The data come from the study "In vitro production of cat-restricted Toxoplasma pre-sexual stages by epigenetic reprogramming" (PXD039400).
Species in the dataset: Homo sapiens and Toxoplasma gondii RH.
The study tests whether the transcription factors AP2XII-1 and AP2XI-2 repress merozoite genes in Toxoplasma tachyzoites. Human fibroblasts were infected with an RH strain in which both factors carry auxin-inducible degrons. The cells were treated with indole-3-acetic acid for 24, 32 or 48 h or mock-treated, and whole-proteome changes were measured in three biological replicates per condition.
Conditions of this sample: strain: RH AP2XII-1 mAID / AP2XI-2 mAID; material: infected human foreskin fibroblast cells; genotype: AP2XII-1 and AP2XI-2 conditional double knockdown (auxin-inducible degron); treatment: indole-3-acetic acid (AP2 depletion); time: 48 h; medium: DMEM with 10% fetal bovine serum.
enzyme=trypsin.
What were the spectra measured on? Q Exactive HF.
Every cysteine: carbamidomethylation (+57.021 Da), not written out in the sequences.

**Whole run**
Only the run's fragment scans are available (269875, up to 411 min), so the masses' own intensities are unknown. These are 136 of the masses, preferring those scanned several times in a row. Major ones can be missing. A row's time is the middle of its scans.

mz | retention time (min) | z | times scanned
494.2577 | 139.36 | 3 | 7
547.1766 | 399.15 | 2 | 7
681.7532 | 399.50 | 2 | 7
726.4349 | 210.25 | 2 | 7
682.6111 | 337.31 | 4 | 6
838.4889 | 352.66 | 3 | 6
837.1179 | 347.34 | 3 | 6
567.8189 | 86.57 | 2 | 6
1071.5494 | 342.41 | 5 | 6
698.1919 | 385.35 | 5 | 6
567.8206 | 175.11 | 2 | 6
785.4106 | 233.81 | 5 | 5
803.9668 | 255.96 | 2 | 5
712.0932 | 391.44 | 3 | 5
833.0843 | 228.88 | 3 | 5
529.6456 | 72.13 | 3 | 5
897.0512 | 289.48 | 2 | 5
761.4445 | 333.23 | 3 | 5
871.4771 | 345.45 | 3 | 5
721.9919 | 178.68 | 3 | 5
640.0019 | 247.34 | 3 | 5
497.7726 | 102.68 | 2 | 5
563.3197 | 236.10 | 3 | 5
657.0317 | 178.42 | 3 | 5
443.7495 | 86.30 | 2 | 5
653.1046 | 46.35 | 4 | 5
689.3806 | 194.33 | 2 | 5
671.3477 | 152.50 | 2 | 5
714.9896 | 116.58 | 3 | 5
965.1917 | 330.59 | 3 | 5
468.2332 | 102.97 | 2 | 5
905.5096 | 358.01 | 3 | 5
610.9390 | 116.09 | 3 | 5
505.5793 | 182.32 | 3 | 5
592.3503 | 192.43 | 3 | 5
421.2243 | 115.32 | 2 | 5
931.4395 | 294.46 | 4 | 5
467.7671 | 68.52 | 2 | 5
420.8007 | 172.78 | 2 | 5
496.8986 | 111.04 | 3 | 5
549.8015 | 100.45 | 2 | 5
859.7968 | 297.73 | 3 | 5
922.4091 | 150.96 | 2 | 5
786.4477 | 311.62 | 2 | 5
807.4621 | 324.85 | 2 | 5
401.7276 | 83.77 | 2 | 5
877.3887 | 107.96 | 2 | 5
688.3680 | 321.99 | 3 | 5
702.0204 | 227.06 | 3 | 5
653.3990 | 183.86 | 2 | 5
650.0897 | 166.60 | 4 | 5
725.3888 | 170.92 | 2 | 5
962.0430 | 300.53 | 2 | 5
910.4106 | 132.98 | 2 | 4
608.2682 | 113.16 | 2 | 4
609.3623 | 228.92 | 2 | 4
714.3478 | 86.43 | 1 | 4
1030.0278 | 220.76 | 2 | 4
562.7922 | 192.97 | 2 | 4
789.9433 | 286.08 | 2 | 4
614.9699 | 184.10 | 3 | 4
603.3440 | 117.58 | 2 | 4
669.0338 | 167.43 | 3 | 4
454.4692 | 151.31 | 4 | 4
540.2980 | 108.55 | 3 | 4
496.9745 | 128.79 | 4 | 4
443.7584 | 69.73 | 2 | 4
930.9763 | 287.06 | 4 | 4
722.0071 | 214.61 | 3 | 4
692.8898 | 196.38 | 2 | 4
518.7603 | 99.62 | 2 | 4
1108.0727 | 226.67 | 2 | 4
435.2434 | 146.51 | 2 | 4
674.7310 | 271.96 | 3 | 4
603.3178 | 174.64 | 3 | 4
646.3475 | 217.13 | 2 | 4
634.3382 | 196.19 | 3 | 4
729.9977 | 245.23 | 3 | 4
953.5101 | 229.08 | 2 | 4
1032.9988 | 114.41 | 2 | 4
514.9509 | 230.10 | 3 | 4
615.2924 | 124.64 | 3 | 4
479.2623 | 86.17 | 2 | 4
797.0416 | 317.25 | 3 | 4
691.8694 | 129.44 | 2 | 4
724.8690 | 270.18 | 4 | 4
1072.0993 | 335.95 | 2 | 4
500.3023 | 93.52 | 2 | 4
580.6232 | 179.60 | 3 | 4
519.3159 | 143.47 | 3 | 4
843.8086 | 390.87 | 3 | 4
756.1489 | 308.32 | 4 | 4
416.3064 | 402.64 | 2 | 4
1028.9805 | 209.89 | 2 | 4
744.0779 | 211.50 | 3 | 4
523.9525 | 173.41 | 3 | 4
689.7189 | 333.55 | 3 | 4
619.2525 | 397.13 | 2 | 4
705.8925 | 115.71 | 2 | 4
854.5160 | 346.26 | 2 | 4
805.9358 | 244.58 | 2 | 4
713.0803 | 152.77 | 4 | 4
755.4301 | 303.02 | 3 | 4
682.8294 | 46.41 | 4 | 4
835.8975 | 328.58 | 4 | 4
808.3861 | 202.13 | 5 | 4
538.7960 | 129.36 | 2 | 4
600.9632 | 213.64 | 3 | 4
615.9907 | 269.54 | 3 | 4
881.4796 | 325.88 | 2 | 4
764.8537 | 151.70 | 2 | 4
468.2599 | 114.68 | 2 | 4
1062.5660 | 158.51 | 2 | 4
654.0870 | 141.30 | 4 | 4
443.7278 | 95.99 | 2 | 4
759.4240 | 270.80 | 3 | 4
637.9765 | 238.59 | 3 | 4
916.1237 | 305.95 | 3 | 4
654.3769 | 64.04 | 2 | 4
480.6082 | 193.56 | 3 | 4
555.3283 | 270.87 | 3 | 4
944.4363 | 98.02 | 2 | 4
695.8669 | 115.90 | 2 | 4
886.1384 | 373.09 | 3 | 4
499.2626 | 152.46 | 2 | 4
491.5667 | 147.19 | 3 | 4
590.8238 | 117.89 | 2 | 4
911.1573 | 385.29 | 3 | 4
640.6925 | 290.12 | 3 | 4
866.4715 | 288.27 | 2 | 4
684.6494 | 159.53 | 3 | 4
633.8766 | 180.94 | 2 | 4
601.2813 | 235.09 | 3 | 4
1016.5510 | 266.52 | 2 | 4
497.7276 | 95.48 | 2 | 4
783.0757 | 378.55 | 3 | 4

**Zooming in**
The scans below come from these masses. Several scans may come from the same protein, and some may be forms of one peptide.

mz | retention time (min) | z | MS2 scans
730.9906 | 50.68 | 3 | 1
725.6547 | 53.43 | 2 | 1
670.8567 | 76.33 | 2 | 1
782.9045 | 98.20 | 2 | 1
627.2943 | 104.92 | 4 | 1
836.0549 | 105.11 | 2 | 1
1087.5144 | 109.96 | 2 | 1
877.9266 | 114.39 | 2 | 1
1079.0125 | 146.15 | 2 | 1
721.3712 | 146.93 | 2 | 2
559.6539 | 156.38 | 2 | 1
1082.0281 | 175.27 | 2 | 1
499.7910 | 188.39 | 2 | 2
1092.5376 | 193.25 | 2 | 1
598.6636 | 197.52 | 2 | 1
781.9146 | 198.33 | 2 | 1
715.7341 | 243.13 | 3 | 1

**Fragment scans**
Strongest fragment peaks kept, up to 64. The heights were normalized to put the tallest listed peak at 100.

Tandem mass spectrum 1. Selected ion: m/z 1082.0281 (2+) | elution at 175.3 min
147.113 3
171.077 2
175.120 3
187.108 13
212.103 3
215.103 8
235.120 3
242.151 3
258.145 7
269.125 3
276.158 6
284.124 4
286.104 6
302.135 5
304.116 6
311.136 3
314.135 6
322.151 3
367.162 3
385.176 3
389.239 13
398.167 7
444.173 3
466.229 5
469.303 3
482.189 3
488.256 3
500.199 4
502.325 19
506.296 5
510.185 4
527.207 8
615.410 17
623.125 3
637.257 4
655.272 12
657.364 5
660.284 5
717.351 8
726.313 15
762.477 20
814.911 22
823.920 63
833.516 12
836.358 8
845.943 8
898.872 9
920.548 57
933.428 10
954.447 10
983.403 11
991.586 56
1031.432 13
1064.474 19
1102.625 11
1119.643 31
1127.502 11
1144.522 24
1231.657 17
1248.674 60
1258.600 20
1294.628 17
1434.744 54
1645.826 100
What it could be:
1) DVSTDPNGEEQASAFLLIEK [very strong]
Source protein: V-type proton ATPase subunit a (BN1205_022810, B6KJX9, Toxoplasma gondii)
Fragment ions: 147.113 y1 | 276.158 y2 | 389.239 y3 | 502.325 y4 | 615.410 y5 | 762.477 y6 | 833.516 y7 | 920.548 y8 | 991.586 y9 | 1119.643 y10 | 1248.674 y11 | 1434.744 y13 | 215.103 b2 | 302.135 b3 | 258.145 y2-H2O | 1102.625 y10-NH3 | 1231.657 y11-NH3 | 814.911 y15-NH3^2+ | 284.124 b3-H2O | 385.176 b4-H2O | 500.199 b5-H2O | 187.108 a2 | 212.103 int PN | 269.125 int PNG | 286.104 int STD-H2O | 304.116 int STD | 314.135 int TDP | 398.167 int PNGE | 444.173 int GEEQ | 469.303 int LLIE | 527.207 int PNGEE | 655.272 int PNGEEQ

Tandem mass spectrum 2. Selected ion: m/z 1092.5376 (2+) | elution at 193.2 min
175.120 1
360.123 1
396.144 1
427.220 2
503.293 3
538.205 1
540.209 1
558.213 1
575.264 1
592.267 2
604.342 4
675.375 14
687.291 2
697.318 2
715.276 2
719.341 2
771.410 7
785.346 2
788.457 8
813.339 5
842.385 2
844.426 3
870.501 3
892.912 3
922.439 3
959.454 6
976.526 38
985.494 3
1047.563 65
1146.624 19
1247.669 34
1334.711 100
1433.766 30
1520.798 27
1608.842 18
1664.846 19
What it could be:
1) TEGGSSGSSVSTVAGMIATSAIGR at M+1 [very strong]
Source protein: V-type proton ATPase subunit a (BN1205_022810, B6KJX9, Toxoplasma gondii)
Fragment ions: 175.120 y1 | 503.293 y5 | 604.342 y6 | 675.375 y7 | 788.457 y8 | 976.526 y10 | 1047.563 y11 | 1146.624 y12 | 1247.669 y13 | 1334.711 y14 | 1433.766 y15 | 1520.798 y16 | 1664.846 y18 | 558.213 b7-H2O

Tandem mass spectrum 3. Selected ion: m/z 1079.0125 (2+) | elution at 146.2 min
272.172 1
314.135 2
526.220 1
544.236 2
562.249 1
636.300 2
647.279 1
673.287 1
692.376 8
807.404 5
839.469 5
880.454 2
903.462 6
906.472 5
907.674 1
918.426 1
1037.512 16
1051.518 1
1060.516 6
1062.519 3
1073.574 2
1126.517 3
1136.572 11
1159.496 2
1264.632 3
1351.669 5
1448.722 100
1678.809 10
What it could be:
1) TTEFTEPSQVMVDTYGVPR [very strong]
Source protein: V-type proton ATPase subunit a (BN1205_022810, B6KJX9, Toxoplasma gondii)
Fragment ions: 272.172 y2 | 692.376 y6 | 807.404 y7 | 906.472 y8 | 1037.512 y9 | 1136.572 y10 | 1264.632 y11 | 1351.669 y12 | 1448.722 y13 | 1678.809 y15 | 314.135 b3-H2O | 562.249 b5-H2O

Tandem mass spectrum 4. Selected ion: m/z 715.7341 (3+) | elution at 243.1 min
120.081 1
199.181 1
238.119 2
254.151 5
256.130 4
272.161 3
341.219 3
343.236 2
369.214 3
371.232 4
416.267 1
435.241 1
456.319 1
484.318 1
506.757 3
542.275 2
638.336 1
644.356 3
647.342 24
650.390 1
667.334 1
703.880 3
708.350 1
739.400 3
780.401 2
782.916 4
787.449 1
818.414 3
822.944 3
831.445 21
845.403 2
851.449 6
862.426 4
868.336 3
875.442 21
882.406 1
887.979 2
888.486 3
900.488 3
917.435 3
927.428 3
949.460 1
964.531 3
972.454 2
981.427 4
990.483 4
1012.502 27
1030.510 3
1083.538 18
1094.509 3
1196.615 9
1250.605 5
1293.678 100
What it could be:
1) GTLVLPSALPLAHGCLEALGR [very strong]
Source protein: V-type proton ATPase subunit a (BN1205_022810, B6KJX9, Toxoplasma gondii)
Fragment ions: 416.267 y4 | 818.414 y7 | 875.442 y8 | 1012.502 y9 | 506.757 y9^2+ | 1083.538 y10 | 542.275 y10^2+ | 1196.615 y11 | 1293.678 y12 | 647.342 y12^2+ | 703.880 y13^2+ | 739.400 y14^2+ | 782.916 y15^2+ | 831.445 y16^2+ | 887.979 y17^2+ | 272.161 b3 | 371.232 b4 | 484.318 b5 | 638.336 y12-H2O^2+ | 822.944 y16-NH3^2+ | 254.151 b3-H2O | 650.390 b7-H2O | 343.236 a4 | 456.319 a5 | 238.119 int PSA-H2O | 256.130 int PSA | 369.214 int LPSA | 888.486 y17^2+ 13C

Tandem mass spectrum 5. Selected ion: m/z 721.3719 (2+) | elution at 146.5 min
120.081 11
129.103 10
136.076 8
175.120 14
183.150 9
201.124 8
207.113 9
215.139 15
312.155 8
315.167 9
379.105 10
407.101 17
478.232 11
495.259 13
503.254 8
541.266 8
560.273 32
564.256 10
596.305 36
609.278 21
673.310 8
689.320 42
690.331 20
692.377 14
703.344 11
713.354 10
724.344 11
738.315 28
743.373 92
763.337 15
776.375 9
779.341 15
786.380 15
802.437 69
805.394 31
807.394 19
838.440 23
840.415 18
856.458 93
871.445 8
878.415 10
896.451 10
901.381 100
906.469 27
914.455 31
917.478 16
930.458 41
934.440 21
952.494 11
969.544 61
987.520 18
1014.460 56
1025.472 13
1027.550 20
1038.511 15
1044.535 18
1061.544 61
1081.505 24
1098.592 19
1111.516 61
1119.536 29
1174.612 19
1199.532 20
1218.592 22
What it could be:
1) GATNELLFTNSFK [very strong]
Source protein: V-type proton ATPase subunit a (BN1205_022810, B6KJX9, Toxoplasma gondii)
Fragment ions: 495.259 y4 | 596.305 y5 | 743.373 y6 | 856.458 y7 | 969.544 y8 | 1098.592 y9 | 129.103 y1-H2O | 478.232 y4-NH3 | 930.458 b9-NH3 | 120.081 F immonium
Likely co-fragmented peptide: ELSPLYEMEMAK, 2+, precursor 720.84. Ions: 609.278 y5 | 738.315 y6 | 901.381 y7 | 1014.460 y8 | 1111.516 y9

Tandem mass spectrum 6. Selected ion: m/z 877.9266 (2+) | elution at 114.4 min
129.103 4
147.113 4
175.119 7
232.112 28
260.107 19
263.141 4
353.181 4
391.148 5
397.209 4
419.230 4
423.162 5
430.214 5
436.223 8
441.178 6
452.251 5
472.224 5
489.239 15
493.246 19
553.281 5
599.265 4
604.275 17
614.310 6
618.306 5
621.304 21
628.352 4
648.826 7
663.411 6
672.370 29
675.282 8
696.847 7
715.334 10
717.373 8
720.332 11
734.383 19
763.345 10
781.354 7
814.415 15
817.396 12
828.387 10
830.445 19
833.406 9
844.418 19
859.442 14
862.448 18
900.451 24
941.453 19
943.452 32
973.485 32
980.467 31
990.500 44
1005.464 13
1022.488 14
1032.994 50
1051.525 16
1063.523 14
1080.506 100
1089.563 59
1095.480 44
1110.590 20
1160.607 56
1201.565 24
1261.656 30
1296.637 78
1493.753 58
What it could be:
1) CVMTTAVQQLQGSAMK at M+2 [very strong]
Source protein: V-type proton ATPase subunit a (BN1205_022810, B6KJX9, Toxoplasma gondii)
Fragment ions: 147.113 y1 | 436.223 y4 | 493.246 y5 | 621.304 y6 | 734.383 y7 | 862.448 y8 | 990.500 y9 | 1089.563 y10 | 1160.607 y11 | 1261.656 y12 | 1493.753 y14 | 260.107 b2 | 391.148 b3 | 763.345 b7 | 129.103 y1-H2O | 604.275 y6-NH3 | 717.373 y7-NH3 | 973.485 y9-NH3 | 232.112 a2

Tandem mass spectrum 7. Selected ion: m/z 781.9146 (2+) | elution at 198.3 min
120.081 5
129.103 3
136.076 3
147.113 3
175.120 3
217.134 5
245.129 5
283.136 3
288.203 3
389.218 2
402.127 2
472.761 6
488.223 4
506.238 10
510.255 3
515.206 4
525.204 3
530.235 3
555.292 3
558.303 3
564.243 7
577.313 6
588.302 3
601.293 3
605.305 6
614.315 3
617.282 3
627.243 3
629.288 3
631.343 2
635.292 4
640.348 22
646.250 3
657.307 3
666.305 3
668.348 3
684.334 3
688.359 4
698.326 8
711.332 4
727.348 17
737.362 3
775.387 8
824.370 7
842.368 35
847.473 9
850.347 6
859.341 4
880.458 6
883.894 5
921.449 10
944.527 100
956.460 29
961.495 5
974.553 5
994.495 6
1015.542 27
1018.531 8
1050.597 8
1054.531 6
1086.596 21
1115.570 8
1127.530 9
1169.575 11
What it could be:
1) LSFEAAPPSVEFLR [moderate]
Source protein: Nucleoporin FG repeat-containing protein (TGRH88_050130, A0A7J6JYS0, Toxoplasma gondii), if the peptide is right
Fragment ions: 175.120 y1 | 288.203 y2 | 847.473 y7 | 944.527 y8 | 472.761 y8^2+ | 1015.542 y9 | 1086.596 y10 | 601.293 b6-H2O | 510.255 int PPSVE | 120.081 F immonium

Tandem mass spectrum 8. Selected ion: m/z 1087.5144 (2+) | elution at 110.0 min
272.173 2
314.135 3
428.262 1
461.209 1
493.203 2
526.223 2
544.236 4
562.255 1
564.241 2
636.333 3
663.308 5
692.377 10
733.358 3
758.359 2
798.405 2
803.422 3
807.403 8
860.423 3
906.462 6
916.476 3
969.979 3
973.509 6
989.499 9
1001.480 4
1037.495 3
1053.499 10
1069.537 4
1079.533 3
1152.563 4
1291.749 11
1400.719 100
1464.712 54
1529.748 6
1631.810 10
What it could be:
1) TTEFTEPSQVM[Oxidation]VDTYGVPR at M+1 [strong]
Source protein: V-type proton ATPase subunit a (BN1205_022810, B6KJX9, Toxoplasma gondii)
Fragment ions: 272.173 y2 | 428.262 y4 | 692.377 y6 | 807.403 y7 | 906.462 y8 | 1053.499 y9 | 1152.563 y10 | 1464.712 y13 | 989.499 y9-CH4SO | 1400.719 y13-CH4SO | 314.135 b3-H2O | 461.209 b4-H2O | 562.255 b5-H2O

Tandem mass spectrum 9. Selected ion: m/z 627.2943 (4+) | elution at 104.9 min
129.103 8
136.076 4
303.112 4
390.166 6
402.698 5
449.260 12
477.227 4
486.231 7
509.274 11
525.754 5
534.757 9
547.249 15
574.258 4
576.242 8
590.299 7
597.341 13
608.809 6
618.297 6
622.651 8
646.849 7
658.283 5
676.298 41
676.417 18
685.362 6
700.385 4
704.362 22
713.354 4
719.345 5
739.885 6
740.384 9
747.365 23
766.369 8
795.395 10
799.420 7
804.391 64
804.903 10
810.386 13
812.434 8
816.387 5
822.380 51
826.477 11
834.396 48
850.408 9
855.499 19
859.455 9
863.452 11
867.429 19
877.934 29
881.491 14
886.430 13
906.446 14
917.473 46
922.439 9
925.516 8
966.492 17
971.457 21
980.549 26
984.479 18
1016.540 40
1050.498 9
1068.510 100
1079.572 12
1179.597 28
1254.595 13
What it could be:
1) VCAAFDAKPYEWPHSAEEAATR [strong]
Source protein: V-type proton ATPase subunit a (BN1205_022810, B6KJX9, Toxoplasma gondii)
Fragment ions: 747.365 y7 | 834.396 y8 | 971.457 y9 | 486.231 y9^2+ | 1068.510 y10 | 534.757 y10^2+ | 1254.595 y11 | 822.380 y14^2+ | 886.430 y15^2+ | 816.387 y8-H2O | 477.227 y9-H2O^2+ | 1050.498 y10-H2O | 525.754 y10-H2O^2+ | 303.112 int CAA | 390.166 int PYE | 136.076 Y immonium

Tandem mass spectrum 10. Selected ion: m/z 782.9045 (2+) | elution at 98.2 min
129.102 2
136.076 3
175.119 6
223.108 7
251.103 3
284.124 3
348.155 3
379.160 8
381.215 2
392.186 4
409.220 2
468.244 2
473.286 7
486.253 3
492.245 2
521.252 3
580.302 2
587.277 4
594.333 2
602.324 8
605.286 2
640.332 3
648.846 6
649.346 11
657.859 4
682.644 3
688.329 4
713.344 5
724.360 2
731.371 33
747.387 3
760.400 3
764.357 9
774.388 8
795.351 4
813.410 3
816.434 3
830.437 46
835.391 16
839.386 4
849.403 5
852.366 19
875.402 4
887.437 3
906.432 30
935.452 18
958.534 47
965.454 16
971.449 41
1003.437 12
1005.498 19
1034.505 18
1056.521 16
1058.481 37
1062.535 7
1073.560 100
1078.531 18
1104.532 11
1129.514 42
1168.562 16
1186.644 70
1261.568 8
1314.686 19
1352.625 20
What it could be:
1) SYQLDKVEEALNR [very strong]
Source protein: V-type proton ATPase subunit a (BN1205_022810, B6KJX9, Toxoplasma gondii)
Fragment ions: 175.119 y1 | 473.286 y4 | 602.324 y5 | 731.371 y6 | 830.437 y7 | 958.534 y8 | 1073.560 y9 | 1186.644 y10 | 1314.686 y11 | 657.859 y11^2+ | 251.103 b2 | 379.160 b3 | 492.245 b4 | 813.410 y7-NH3 | 1056.521 y9-NH3 | 648.846 y11-H2O^2+ | 649.346 y11-NH3^2+ | 816.434 b7-H2O | 223.108 a2 | 774.388 p-NH3^2+ | 486.253 int KVEE | 136.076 Y immonium

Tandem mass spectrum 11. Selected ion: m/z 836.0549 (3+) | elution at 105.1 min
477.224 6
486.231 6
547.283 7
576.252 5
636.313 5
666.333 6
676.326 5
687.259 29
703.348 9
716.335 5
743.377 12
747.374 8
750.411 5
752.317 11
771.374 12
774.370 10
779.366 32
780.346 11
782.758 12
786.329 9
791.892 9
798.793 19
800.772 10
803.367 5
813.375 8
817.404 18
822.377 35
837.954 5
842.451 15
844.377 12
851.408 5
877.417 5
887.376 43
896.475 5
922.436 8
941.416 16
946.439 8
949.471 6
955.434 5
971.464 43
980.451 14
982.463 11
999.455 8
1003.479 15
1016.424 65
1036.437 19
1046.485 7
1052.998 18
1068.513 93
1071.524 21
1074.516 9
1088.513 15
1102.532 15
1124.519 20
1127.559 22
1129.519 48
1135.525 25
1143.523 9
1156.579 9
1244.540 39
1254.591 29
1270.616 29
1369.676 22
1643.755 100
Same neutral mass as scan 9, at another charge and at about the same time. The peaks in common include scan 9's y7, y9, y9^2+, y10, y11 and y14^2+.
What it could be:
1) VCAAFDAKPYEWPHSAEEAATR [strong]
Source protein: V-type proton ATPase subunit a (BN1205_022810, B6KJX9, Toxoplasma gondii)
Fragment ions: 547.283 y5 | 676.326 y6 | 747.374 y7 | 971.464 y9 | 486.231 y9^2+ | 1068.513 y10 | 1254.591 y11 | 1643.755 y14 | 822.377 y14^2+ | 1052.998 y18^2+ | 1088.513 y19^2+ | 980.451 b17^2+ | 477.224 y9-H2O^2+ | 813.375 y14-H2O^2+ | 877.417 y15-H2O^2+ | 1036.437 b18-NH3^2+ | 576.252 int PYEW

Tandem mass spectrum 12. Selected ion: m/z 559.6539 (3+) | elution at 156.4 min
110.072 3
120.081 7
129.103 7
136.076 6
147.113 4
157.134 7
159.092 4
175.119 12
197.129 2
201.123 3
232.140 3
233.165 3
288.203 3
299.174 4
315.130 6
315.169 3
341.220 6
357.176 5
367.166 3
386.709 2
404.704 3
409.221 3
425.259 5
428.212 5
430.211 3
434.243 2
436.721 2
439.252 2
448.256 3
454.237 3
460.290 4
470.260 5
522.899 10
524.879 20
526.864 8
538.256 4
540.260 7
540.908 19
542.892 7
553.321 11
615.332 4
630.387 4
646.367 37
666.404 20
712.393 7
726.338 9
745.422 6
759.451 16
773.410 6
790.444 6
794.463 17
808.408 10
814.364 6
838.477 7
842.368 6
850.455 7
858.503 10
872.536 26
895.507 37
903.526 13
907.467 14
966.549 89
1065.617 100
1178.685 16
What it could be:
1) ALGEQIVATQLQHLR [very strong]
Source protein: Nucleoporin FG repeat-containing protein (TGRH88_050130, A0A7J6JYS0, Toxoplasma gondii)
Fragment ions: 175.119 y1 | 288.203 y2 | 425.259 y3 | 553.321 y4 | 666.404 y5 | 794.463 y6 | 895.507 y7 | 448.256 y7^2+ | 966.549 y8 | 1065.617 y9 | 1178.685 y10 | 439.252 y7-H2O^2+ | 157.134 a2 | 315.130 int GEQ | 341.220 int QIV | 428.212 int LGEQ | 470.260 int EQIV | 110.072 H immonium

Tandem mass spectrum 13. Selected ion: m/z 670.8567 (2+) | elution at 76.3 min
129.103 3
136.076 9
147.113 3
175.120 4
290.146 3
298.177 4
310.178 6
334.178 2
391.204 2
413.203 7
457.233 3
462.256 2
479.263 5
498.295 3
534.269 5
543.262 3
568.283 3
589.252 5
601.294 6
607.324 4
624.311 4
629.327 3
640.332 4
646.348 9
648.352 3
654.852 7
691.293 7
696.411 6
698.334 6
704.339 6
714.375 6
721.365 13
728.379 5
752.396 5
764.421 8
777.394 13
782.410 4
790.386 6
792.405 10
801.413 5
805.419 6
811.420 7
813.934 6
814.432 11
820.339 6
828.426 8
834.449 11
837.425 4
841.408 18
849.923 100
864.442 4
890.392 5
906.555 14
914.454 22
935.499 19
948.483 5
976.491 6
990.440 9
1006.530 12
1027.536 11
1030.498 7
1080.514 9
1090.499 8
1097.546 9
What it could be:
1) AVYATLNQFQGK at M+1 [very strong]
Source protein: V-type proton ATPase subunit a (BN1205_022810, B6KJX9, Toxoplasma gondii)
Fragment ions: 147.113 y1 | 479.263 y4 | 607.324 y5 | 721.365 y6 | 834.449 y7 | 935.499 y8 | 1006.530 y9 | 334.178 b3 | 129.103 y1-H2O | 704.339 y6-NH3 | 136.076 Y immonium

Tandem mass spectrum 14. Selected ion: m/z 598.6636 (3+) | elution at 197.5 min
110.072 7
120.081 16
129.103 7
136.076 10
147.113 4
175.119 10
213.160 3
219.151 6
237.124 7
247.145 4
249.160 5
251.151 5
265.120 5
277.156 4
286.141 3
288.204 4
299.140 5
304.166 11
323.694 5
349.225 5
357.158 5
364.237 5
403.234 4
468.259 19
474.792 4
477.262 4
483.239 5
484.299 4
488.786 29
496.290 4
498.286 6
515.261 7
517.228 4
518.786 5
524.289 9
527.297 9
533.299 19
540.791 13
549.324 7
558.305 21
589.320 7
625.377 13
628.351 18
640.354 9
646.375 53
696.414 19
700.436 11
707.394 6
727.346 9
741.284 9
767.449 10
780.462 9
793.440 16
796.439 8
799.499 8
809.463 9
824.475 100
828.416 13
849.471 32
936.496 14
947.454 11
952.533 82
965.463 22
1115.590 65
What it could be:
1) GVFVIYYQGAAHSLLR [very strong]
Source protein: V-type proton ATPase subunit a (BN1205_022810, B6KJX9, Toxoplasma gondii)
Fragment ions: 175.119 y1 | 288.204 y2 | 625.377 y5 | 696.414 y6 | 767.449 y7 | 824.475 y8 | 952.533 y9 | 1115.590 y10 | 558.305 y10^2+ | 304.166 b3 | 403.234 b4 | 468.259 y9-NH3^2+ | 129.103 a2 | 213.160 int VI | 219.151 int VF-CO | 247.145 int VF | 249.160 int IY-CO | 277.156 int IY | 110.072 H immonium | 120.081 F immonium | 136.076 Y immonium

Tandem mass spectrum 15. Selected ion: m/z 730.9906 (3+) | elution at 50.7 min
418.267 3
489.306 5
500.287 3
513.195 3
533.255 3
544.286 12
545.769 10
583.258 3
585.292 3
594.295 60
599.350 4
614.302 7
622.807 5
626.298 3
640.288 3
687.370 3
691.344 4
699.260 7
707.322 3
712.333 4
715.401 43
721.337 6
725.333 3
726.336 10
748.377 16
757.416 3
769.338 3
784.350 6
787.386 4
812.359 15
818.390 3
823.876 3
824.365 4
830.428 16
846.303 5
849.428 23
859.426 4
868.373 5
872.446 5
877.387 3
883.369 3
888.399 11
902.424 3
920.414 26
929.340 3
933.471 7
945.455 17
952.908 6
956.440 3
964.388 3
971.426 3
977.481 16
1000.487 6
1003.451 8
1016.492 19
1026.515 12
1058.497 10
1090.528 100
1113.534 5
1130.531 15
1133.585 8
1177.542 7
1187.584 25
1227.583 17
What it could be:
1) QDDNKDM[Oxidation]TPNADDPEAGLTK [strong]
Source protein: V-type proton ATPase subunit a (BN1205_022810, B6KJX9, Toxoplasma gondii)
Fragment ions: 418.267 y4 | 489.306 y5 | 715.401 y7 | 830.428 y8 | 945.455 y9 | 1016.492 y10 | 1130.531 y11 | 1227.583 y12 | 614.302 y12^2+ | 699.260 b6-NH3 | 846.303 b7-NH3 | 513.195 int PNADD

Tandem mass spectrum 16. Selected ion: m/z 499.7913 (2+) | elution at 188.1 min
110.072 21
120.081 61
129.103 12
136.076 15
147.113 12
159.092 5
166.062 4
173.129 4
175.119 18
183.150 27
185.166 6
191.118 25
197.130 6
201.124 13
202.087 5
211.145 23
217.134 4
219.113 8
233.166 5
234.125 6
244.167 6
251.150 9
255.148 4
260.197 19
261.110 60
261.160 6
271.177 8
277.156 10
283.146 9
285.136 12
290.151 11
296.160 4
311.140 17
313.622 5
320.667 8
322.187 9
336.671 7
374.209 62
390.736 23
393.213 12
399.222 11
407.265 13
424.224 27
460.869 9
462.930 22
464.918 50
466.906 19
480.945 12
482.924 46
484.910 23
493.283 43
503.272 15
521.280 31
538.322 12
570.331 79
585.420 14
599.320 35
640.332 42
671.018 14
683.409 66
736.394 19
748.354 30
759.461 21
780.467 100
What it could be:
1) FAPLYFIK [very strong]
Source protein: V-type proton ATPase subunit a (BN1205_022810, B6KJX9, Toxoplasma gondii)
Fragment ions: 147.113 y1 | 260.197 y2 | 407.265 y3 | 570.331 y4 | 683.409 y5 | 780.467 y6 | 390.736 y6^2+ | 219.113 b2 | 129.103 y1-H2O | 277.156 y4-NH3^2+ | 191.118 a2 | 374.209 int PLY | 424.224 int LYF | 521.280 int PLYF | 120.081 F immonium | 136.076 Y immonium

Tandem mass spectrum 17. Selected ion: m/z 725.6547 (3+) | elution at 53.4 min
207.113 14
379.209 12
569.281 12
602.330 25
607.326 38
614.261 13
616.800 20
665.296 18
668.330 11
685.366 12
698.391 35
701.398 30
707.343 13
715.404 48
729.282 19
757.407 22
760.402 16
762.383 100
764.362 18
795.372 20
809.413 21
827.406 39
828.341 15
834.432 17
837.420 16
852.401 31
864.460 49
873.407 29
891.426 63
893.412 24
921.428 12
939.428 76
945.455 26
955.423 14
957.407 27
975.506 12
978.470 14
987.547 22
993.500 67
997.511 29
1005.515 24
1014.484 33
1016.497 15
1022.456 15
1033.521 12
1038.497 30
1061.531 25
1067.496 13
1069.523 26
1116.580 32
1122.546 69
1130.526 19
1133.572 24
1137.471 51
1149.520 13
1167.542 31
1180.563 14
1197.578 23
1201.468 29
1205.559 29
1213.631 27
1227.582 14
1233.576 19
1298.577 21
Relative to scan 15, this peptide measures about 16.01 Da lighter. Shared peaks include that scan's y7, y9, y10, y11 and y12.
What it could be:
1) QDDNKDMTPNADDPEAGLTK [strong]
Source protein: V-type proton ATPase subunit a (BN1205_022810, B6KJX9, Toxoplasma gondii)
Fragment ions: 715.404 y7 | 945.455 y9 | 1016.497 y10 | 1130.526 y11 | 1227.582 y12

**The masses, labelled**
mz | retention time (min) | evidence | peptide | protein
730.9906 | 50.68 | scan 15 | QDDNKDM[Oxidation]TPNADDPEAGLTK | V-type proton ATPase subunit a (B6KJX9)
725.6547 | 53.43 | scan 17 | QDDNKDMTPNADDPEAGLTK | V-type proton ATPase subunit a (B6KJX9)
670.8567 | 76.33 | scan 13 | AVYATLNQFQGK at M+1 | V-type proton ATPase subunit a (B6KJX9)
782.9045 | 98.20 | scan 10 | SYQLDKVEEALNR | V-type proton ATPase subunit a (B6KJX9)
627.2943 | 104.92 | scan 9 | VCAAFDAKPYEWPHSAEEAATR | V-type proton ATPase subunit a (B6KJX9)
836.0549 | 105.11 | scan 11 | VCAAFDAKPYEWPHSAEEAATR | V-type proton ATPase subunit a (B6KJX9)
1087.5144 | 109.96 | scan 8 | TTEFTEPSQVM[Oxidation]VDTYGVPR at M+1 | V-type proton ATPase subunit a (B6KJX9)
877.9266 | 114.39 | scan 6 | CVMTTAVQQLQGSAMK at M+2 | V-type proton ATPase subunit a (B6KJX9)
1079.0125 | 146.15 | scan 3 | TTEFTEPSQVMVDTYGVPR | V-type proton ATPase subunit a (B6KJX9)
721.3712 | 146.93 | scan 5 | GATNELLFTNSFK | V-type proton ATPase subunit a (B6KJX9)
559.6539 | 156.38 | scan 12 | ALGEQIVATQLQHLR | Nucleoporin FG repeat-containing protein (A0A7J6JYS0)
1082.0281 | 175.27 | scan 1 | DVSTDPNGEEQASAFLLIEK | V-type proton ATPase subunit a (B6KJX9)
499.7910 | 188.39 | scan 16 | FAPLYFIK | V-type proton ATPase subunit a (B6KJX9)
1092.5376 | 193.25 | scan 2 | TEGGSSGSSVSTVAGMIATSAIGR at M+1 | V-type proton ATPase subunit a (B6KJX9)
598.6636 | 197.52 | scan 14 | GVFVIYYQGAAHSLLR | V-type proton ATPase subunit a (B6KJX9)
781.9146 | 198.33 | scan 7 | LSFEAAPPSVEFLR (uncertain) | Nucleoporin FG repeat-containing protein (A0A7J6JYS0), if the peptide is right
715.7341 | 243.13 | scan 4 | GTLVLPSALPLAHGCLEALGR | V-type proton ATPase subunit a (B6KJX9)

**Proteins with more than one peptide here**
- Scans 1, 2, 3, 4, 5, 6, 8, 9, 10, 11, 13, 14, 15, 16 and 17: 12 peptides of V-type proton ATPase subunit a (BN1205_022810, B6KJX9, Toxoplasma gondii). These scans cover residues 12-32, 97-109, 136-151, 182-225, 261-276, 282-303, 356-367, 391-410, 423-441, 566-578 and 894-901 of its 909 residues.